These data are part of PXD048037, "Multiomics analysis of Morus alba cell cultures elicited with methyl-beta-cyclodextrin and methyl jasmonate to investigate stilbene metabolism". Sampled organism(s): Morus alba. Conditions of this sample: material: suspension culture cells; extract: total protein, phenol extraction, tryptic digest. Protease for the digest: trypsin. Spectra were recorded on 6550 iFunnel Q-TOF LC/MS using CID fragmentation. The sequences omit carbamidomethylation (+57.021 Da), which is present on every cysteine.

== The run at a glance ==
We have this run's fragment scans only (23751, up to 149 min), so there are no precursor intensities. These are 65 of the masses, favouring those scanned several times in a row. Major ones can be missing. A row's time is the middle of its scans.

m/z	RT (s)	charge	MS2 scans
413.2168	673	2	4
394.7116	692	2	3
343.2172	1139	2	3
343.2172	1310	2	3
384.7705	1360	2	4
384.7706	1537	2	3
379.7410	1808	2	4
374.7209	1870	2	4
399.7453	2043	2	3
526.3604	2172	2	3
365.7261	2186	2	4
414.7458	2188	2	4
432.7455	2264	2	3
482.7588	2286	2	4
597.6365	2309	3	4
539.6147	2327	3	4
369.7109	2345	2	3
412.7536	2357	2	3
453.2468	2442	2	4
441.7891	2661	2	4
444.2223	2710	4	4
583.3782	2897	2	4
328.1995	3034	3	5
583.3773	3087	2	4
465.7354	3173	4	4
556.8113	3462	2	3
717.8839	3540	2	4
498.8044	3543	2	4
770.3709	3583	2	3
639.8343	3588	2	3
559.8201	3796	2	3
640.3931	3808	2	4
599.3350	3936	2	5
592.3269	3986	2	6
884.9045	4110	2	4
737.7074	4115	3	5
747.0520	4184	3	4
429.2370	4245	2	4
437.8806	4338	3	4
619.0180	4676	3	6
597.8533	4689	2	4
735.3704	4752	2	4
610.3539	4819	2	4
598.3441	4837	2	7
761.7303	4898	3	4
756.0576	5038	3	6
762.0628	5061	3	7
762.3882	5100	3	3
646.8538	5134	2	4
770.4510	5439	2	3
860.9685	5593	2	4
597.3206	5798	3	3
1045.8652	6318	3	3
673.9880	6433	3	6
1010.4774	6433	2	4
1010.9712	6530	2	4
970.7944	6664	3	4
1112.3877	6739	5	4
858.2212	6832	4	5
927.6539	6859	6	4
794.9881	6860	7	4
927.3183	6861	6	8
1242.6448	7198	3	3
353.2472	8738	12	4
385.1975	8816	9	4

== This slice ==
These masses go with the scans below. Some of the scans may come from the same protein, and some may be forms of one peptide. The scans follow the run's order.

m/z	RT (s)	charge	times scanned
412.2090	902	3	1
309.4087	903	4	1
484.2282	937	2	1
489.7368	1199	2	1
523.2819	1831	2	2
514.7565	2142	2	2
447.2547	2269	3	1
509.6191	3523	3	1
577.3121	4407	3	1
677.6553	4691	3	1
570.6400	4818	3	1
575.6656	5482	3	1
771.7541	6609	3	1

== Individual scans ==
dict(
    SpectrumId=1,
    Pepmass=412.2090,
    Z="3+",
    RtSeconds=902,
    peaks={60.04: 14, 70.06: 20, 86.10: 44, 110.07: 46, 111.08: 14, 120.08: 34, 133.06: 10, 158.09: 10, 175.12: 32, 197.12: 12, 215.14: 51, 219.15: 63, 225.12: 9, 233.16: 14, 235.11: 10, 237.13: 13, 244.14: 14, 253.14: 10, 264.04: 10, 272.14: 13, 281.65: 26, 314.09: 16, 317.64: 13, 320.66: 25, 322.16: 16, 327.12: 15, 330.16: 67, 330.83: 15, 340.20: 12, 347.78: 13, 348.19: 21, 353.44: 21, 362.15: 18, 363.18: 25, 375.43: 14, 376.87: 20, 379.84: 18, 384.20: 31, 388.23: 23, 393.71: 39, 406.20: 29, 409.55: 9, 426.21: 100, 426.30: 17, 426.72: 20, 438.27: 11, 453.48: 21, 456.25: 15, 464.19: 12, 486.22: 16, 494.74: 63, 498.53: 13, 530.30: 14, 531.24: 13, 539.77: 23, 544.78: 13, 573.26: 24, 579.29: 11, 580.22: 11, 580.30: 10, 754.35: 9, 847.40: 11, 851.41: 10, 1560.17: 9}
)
Proposed peptide: FVHPNDHVNR
Probability: 99%
Protein: fumarate hydratase (L484_007482, W9RTY2, Morus notabilis)
Peak identities: y1 (175.12) | y3 (388.23) | y5^2+ (320.66) | y6 (754.35) | y7 (851.41) | y7^2+ (426.21) | y8^2+ (494.74) | y8^3+ (330.16) | y9^3+ (363.18) | b3 (384.20) | b7 (847.40) | y2-17 (272.14) | y8-17^2+ (486.22) | a2 (219.15) | p-18^3+ (406.20) | int. HPND (464.19) | Imm-P (70.06) | Imm-H (110.07) | Imm-F (120.08)

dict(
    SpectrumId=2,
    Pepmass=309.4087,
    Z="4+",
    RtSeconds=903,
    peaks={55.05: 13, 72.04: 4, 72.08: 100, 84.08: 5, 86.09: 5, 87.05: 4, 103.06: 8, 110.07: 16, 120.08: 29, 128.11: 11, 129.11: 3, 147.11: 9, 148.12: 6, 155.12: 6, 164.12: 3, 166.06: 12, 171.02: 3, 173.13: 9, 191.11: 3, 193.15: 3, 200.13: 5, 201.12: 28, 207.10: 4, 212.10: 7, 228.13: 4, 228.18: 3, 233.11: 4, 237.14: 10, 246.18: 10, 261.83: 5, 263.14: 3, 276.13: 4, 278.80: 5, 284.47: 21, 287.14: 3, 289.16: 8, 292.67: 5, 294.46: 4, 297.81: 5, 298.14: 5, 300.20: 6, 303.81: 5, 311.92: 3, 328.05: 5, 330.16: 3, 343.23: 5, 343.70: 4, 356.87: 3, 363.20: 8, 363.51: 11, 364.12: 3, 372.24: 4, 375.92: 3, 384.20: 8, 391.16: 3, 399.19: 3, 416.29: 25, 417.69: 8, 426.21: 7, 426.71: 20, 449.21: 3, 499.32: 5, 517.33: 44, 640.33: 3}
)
The same neutral mass as scan 1, at another charge and at about the same time. The peaks in common include scan 1's b3, y7^2+ and y8^3+.
Proposed peptide: FVHPNDHVNR
Probability: 85%
Alternatives: something unlisted - 15%
Protein: fumarate hydratase (L484_007482, W9RTY2, Morus notabilis)
Peak identities: y2 (289.16) | y4^2+ (263.14) | y5 (640.33) | y7^2+ (426.21) | y7^3+ (284.47) | y8^3+ (330.16) | b3 (384.20) | y7-17^2+ (417.69) | Imm-V (72.08) | Imm-N (87.05) | Imm-H (110.07) | Imm-F (120.08)

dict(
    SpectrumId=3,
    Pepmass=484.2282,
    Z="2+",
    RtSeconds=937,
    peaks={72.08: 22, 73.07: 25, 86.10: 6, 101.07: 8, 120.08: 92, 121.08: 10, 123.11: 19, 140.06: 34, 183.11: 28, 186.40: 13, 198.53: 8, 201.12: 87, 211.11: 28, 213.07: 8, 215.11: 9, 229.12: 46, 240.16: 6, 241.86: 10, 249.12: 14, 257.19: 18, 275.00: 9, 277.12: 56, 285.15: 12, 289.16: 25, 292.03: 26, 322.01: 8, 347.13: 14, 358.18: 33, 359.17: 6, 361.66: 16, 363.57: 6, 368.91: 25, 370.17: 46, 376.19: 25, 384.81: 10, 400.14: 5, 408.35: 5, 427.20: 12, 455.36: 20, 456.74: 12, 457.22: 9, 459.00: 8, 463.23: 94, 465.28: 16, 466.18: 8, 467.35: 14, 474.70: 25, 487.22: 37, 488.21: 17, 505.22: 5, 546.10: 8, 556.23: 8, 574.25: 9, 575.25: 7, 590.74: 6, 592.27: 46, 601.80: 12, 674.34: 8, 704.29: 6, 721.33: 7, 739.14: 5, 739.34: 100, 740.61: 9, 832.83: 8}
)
Proposed peptide: EVFESSGGR
Probability: 99%
Protein: D-3-phosphoglycerate dehydrogenase (L484_027471, W9SMF3, Morus notabilis)
Peak identities: y3 (289.16) | y5 (463.23) | y7 (739.34) | y7^2+ (370.17) | b2 (229.12) | b3 (376.19) | b5 (592.27) | y2-17 (215.11) | y4-17 (359.17) | y6-17 (575.25) | y7-18 (721.33) | y7-17^2+ (361.66) | b2-18 (211.11) | b3-18 (358.18) | b4-18 (487.22) | b5-18 (574.25) | a2 (201.12) | int. FE (277.12) | Imm-V (72.08) | Imm-F (120.08) | Imm-F iso1 (121.08)

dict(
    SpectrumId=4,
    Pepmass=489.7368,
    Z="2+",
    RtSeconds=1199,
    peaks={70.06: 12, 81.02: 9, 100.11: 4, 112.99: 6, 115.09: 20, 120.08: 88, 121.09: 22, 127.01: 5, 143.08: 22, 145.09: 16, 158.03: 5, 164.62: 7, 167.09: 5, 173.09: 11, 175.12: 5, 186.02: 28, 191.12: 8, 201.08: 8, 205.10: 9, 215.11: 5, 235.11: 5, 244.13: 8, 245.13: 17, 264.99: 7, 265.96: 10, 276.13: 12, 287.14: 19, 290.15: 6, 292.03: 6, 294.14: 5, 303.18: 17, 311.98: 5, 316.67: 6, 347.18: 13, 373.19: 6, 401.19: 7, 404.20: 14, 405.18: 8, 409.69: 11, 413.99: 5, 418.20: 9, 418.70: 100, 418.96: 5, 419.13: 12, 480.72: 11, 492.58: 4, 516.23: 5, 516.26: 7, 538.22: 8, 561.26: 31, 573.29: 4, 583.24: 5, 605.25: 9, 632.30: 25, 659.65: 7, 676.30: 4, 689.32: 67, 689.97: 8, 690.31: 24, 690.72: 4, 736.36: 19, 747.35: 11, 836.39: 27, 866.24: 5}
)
Proposed peptide: AAFGAEEAGR
Probability: 99%
Protein: VOC domain-containing protein (L484_015849, W9RDZ4, Morus notabilis)
Peak identities: y1 (175.12) | y3 (303.18) | y5 (561.26) | y6 (632.30) | y7 (689.32) | y8 (836.39) | y8^2+ (418.70) | b2 (143.08) | b3 (290.15) | b5 (418.20) | b7 (676.30) | y2-17 (215.11) | y8-18^2+ (409.69) | a2 (115.09) | p-18^2+ (480.72) | int. FG (205.10) | int. AFG (276.13) | int. FGAE (405.18) | Imm-F (120.08)

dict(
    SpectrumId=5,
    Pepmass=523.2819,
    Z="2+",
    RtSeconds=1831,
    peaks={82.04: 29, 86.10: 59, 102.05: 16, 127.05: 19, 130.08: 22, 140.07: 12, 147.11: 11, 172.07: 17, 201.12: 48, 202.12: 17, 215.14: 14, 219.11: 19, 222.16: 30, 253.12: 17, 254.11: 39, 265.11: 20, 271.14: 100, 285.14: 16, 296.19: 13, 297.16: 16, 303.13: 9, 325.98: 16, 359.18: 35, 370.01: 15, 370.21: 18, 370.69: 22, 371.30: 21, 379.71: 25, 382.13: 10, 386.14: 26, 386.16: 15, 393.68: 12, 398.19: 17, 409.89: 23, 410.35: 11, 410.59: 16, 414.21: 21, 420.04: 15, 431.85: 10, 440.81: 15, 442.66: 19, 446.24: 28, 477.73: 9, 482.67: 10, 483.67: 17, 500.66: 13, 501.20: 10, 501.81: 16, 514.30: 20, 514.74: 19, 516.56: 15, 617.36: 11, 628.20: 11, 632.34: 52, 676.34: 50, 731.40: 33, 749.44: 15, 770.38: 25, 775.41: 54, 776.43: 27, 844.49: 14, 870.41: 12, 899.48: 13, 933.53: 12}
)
Proposed peptide: NGVVTLEEGK
Probability: 90%
Protein: a variant or close relative of RuBisCO large subunit-binding protein subunit beta (L484_002945, W9QWD3, Morus notabilis)
Peak identities: y1 (147.11) | y6 (676.34) | y7 (775.41) | b2 (172.07) | b3 (271.14) | b4 (370.21) | y1-17 (130.08) | b3-18 (253.12) | b3-17 (254.11) | Imm-L/I (86.10)

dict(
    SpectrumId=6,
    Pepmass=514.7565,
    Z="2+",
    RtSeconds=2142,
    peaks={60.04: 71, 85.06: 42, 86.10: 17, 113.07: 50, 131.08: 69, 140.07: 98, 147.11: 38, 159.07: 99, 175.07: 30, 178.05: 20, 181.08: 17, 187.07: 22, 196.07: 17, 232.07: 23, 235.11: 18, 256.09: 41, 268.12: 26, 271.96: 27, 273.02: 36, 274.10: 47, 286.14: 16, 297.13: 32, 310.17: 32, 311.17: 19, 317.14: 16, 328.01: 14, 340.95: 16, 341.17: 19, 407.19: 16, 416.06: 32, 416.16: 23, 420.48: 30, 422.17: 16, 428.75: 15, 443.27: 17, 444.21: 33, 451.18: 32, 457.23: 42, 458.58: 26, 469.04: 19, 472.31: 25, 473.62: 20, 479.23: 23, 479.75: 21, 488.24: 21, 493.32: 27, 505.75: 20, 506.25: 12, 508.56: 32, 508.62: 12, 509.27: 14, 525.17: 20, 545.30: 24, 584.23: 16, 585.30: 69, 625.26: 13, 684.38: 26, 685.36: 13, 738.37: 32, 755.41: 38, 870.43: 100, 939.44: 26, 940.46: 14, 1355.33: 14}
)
Proposed peptide: ASDAVQFYK
Probability: 99%
Protein: VOC domain-containing protein (L484_015849, W9RDZ4, Morus notabilis)
Peak identities: y1 (147.11) | y2 (310.17) | y4 (585.30) | y5 (684.38) | y6 (755.41) | y7 (870.43) | y8^2+ (479.23) | b2 (159.07) | b3 (274.10) | b5 (444.21) | y6-17 (738.37) | y8-18 (939.44) | y8-17 (940.46) | b3-18 (256.09) | a2 (131.08) | p-18^2+ (505.75) | p-17^2+ (506.25)

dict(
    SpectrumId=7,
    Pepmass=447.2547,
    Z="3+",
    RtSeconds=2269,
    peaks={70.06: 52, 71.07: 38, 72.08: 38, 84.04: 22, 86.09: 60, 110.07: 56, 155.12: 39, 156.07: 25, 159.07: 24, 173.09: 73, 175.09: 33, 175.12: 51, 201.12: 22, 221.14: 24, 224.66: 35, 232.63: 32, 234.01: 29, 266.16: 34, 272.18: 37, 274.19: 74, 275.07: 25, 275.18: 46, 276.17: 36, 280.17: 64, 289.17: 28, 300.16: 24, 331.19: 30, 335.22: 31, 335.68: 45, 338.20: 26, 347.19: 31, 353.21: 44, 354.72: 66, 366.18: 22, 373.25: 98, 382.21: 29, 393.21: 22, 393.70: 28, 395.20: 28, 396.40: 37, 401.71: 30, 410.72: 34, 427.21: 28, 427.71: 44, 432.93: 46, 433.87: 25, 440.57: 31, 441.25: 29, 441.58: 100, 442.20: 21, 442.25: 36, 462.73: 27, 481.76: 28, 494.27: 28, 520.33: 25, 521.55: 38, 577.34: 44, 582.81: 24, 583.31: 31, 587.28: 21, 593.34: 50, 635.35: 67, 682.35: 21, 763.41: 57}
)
Proposed peptide: HKIPTQDFVVR
Probability: 99%
Protein: Aspartyl aminopeptidase (L484_002684, W9S8L4, Morus notabilis)
Peak identities: y1 (175.12) | y2 (274.19) | y3 (373.25) | y4 (520.33) | y5 (635.35) | y6 (763.41) | y6^2+ (382.21) | b2 (266.16) | b5 (577.34) | b6^2+ (353.21) | b7^2+ (410.72) | y10-17^2+ (593.34) | b5-18^2+ (280.17) | b7-18^2+ (401.71) | p-18^3+ (441.25) | p-17^3+ (441.58) | Imm-P (70.06) | Imm-V (72.08) | Imm-Q-17 (84.04) | Imm-L/I (86.09) | Imm-H (110.07)

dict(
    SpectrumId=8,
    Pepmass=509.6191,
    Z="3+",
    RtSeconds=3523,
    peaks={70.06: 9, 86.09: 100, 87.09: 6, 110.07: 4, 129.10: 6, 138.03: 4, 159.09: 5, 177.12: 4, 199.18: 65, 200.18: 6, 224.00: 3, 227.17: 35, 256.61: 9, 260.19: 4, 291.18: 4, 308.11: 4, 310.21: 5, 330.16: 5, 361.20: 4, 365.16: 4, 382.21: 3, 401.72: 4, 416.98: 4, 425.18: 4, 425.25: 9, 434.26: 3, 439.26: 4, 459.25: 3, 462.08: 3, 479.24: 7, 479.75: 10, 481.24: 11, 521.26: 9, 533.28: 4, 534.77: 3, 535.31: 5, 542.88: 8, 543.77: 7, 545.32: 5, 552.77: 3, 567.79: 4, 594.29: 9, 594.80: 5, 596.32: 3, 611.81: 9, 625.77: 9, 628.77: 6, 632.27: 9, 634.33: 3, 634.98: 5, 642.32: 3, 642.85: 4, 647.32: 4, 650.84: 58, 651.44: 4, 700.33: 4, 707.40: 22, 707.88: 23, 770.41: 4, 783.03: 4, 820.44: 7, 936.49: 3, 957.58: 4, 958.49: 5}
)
Proposed peptide: ILITEHGLDTSSLK
Probability: 99%
Protein: Dihydrolipoamide acetyltransferase component of pyruvate dehydrogenase complex (L484_016821, W9SF29, Morus notabilis)
Peak identities: y2 (260.19) | y4 (434.26) | y5 (535.31) | y7^2+ (382.21) | y8 (820.44) | y10^2+ (543.77) | y11^2+ (594.29) | y12^2+ (650.84) | b2 (227.17) | b6 (707.40) | b8^2+ (439.26) | b12^2+ (634.33) | y1-18 (129.10) | y8-18^2+ (401.72) | y10-18^2+ (534.77) | y12-17^2+ (642.32) | a2 (199.18) | int. LDT (330.16) | int. TEHG (425.18) | int. ITEH (481.24) | Imm-L/I (86.09) | Imm-H (110.07) | a2 iso1 (200.18)

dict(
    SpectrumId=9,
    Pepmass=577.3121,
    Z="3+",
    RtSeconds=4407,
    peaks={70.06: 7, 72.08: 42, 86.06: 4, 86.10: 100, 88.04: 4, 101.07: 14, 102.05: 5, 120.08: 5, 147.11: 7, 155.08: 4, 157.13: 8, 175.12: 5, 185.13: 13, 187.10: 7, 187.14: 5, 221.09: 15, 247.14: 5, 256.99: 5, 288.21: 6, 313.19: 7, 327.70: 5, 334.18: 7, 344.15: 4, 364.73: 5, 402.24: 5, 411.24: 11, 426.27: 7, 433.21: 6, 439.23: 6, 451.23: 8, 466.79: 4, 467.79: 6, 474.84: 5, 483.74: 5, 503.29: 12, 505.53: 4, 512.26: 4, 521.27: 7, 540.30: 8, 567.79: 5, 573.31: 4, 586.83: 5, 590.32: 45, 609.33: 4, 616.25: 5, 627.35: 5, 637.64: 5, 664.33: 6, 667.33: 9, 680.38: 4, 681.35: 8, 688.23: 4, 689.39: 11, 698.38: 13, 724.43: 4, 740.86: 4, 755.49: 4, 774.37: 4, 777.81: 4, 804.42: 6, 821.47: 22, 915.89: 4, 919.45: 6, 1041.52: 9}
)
Proposed peptide: IAQLNSAIDDVSSQLR
Probability: 99%
Protein: Localized to the inner membrane of the chloroplast (L484_024832, W9QWH0, Morus notabilis)
Peak identities: y1 (175.12) | y2 (288.21) | y4 (503.29) | y5 (590.32) | y6 (689.39) | y7 (804.42) | y8 (919.45) | b2 (185.13) | b3 (313.19) | b4 (426.27) | b5 (540.30) | b6 (627.35) | b7 (698.38) | b10 (1041.52) | y5-17 (573.31) | y8-18^2+ (451.23) | b6-18 (609.33) | b7-18 (680.38) | b7-17 (681.35) | a2 (157.13) | Imm-V (72.08) | Imm-L/I (86.10)

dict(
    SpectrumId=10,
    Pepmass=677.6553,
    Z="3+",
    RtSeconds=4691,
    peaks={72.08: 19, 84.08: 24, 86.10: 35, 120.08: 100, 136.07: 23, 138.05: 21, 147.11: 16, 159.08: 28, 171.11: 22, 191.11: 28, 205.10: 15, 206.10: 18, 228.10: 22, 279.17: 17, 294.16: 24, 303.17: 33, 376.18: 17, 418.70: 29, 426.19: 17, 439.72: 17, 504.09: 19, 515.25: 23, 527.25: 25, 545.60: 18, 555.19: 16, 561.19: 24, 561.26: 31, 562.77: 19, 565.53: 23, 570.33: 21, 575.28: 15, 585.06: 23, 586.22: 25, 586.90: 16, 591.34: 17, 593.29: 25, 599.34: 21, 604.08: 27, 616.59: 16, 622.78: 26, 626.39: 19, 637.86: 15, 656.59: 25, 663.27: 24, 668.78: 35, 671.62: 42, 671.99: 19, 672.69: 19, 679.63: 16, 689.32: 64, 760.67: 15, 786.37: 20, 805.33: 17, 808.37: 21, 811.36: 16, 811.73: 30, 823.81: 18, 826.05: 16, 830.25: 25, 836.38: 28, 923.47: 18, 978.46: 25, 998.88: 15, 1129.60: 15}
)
Proposed peptide: ASDAVQFYK(carb)AAFGAEEAGR
Probability: 30%
Alternatives: something unlisted - 70%
Protein: VOC domain-containing protein (L484_015849, W9RDZ4, Morus notabilis), if the peptide is right
Peak identities: y3 (303.17) | y5 (561.26) | y7 (689.32) | y8 (836.38) | y8^2+ (418.70) | y10 (978.46) | y11^2+ (575.28) | b9^2+ (527.25) | b10^2+ (562.77) | b5-18 (426.19) | p-17^3+ (671.99) | Imm-V (72.08) | Imm-F (120.08) | Imm-Y (136.07)

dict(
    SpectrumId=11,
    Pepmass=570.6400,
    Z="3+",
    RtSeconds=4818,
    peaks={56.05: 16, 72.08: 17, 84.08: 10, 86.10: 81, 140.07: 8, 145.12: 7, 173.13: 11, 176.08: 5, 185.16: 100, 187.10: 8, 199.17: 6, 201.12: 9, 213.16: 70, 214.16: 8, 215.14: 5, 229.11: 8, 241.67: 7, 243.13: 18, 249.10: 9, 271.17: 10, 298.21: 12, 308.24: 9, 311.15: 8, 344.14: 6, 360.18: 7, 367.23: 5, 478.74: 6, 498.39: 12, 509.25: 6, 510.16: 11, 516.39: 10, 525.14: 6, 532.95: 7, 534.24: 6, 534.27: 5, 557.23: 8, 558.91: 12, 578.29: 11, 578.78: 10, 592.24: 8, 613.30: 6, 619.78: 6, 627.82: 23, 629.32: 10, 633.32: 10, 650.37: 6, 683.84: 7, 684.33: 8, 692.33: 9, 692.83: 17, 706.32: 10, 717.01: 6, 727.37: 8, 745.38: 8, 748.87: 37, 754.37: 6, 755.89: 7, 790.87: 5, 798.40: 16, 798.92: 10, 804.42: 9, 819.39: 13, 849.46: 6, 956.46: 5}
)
Proposed peptide: no peptide assigned

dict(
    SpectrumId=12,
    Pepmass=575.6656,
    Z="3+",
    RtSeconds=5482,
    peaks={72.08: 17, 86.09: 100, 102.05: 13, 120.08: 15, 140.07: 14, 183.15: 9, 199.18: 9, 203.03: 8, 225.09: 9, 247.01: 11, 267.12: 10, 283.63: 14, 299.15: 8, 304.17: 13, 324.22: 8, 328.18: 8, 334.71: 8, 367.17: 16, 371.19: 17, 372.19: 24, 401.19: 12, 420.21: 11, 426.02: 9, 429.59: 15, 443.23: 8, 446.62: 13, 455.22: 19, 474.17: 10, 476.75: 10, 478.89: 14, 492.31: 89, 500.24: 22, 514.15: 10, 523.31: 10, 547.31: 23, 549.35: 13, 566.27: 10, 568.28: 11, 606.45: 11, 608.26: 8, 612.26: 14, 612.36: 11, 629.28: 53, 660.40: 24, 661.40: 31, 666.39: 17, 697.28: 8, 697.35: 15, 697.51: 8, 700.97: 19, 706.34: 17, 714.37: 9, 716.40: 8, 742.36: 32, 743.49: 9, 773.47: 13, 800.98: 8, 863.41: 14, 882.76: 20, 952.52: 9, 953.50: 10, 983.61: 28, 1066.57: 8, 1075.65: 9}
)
Proposed peptide: K(carb)AEQELPLILSAELK
Probability: 45%
Alternatives: (carb)-KAEQELPLILSAELK - 35%; something unlisted - 20%
Protein: VOC domain-containing protein (L484_015849, W9RDZ4, Morus notabilis), if the peptide is right
Peak identities, taking the likeliest candidate: y5 (547.31) | y6 (660.40) | y7 (773.47) | y9 (983.61) | y9^2+ (492.31) | b3 (372.19) | b4 (500.24) | b5 (629.28) | b6 (742.36) | b7^2+ (420.21) | b8 (952.52) | b8^2+ (476.75) | b5-17 (612.26) | a6 (714.37) | Imm-L/I (86.09)

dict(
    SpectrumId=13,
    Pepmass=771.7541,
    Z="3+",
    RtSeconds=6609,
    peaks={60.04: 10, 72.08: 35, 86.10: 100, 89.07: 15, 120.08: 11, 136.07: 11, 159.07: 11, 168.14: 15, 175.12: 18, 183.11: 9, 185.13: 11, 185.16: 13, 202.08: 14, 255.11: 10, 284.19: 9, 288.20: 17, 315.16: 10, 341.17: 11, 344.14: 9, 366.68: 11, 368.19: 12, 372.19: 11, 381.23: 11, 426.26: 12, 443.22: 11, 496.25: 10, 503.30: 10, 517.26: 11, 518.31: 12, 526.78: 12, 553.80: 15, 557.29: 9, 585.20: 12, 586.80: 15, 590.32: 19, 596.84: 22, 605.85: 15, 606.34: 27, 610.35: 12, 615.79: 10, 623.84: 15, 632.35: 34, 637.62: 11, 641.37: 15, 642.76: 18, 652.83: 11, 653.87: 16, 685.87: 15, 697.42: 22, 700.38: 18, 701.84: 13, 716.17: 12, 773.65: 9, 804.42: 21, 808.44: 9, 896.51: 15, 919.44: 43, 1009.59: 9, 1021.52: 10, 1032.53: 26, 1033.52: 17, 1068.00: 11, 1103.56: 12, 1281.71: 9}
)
Compared with scan 9, this peptide measures about 583.33 Da heavier. Recurring here: scan 9's y1, y2, y4, y5, y7 and y8. Moved by the same mass: that scan's b3 to 896.51 (b8 here), b4 to 1009.59 (b9 here), b7 to 1281.71 (b12 here).
Proposed peptide: VLAEK(carb)IAQLNSAIDDVSSQLR
Probability: 75%
Alternatives: (carb)-VLAEKIAQLNSAIDDVSSQLR - 10%; something unlisted - 15%
Protein: Localized to the inner membrane of the chloroplast (L484_024832, W9QWH0, Morus notabilis)
Peak identities, taking the likeliest candidate: y1 (175.12) | y2 (288.20) | y4 (503.30) | y5 (590.32) | y7 (804.42) | y8 (919.44) | y9 (1032.53) | y10 (1103.56) | y12^2+ (652.83) | b6 (697.42) | b8 (896.51) | b9 (1009.59) | b11^2+ (605.85) | b12 (1281.71) | b12^2+ (641.37) | y11-18^2+ (586.80) | b11-18^2+ (596.84) | b12-18^2+ (632.35) | a2 (185.16) | int. LA (185.13) | int. NS (202.08) | int. IDD (344.14) | int. AEK(carb) (372.19) | int. QLNS (443.22) | Imm-V (72.08) | Imm-L/I (86.10)

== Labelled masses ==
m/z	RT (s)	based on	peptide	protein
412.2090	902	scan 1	FVHPNDHVNR	fumarate hydratase (W9RTY2)
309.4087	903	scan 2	FVHPNDHVNR	fumarate hydratase (W9RTY2)
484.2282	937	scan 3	EVFESSGGR	D-3-phosphoglycerate dehydrogenase (W9SMF3)
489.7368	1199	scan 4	AAFGAEEAGR	VOC domain-containing protein (W9RDZ4)
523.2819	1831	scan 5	NGVVTLEEGK	a variant or close relative of RuBisCO large subunit-binding protein subunit beta (W9QWD3)
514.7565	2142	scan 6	ASDAVQFYK	VOC domain-containing protein (W9RDZ4)
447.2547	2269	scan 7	HKIPTQDFVVR	Aspartyl aminopeptidase (W9S8L4)
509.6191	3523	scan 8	ILITEHGLDTSSLK	Dihydrolipoamide acetyltransferase component of pyruvate dehydrogenase complex (W9SF29)
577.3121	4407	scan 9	IAQLNSAIDDVSSQLR	Localized to the inner membrane of the chloroplast (W9QWH0)
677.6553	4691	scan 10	ASDAVQFYK(carb)AAFGAEEAGR (only a guess)	VOC domain-containing protein (W9RDZ4), if the peptide is right
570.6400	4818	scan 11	not assigned	-
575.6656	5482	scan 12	K(carb)AEQELPLILSAELK (only a guess)	VOC domain-containing protein (W9RDZ4), if the peptide is right
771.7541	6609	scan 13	VLAEK(carb)IAQLNSAIDDVSSQLR (site uncertain)	Localized to the inner membrane of the chloroplast (W9QWH0)

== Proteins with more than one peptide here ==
- Scans 4 and 6: 2 peptides of VOC domain-containing protein (L484_015849, W9RDZ4, Morus notabilis). These scans cover residues 34-52 of its 164 residues. Scans 10 and 12 may belong here too.
- Scans 9 and 13: 2 peptides of Localized to the inner membrane of the chloroplast (L484_024832, W9QWH0, Morus notabilis). These scans cover residues 124-144 of its 163 residues.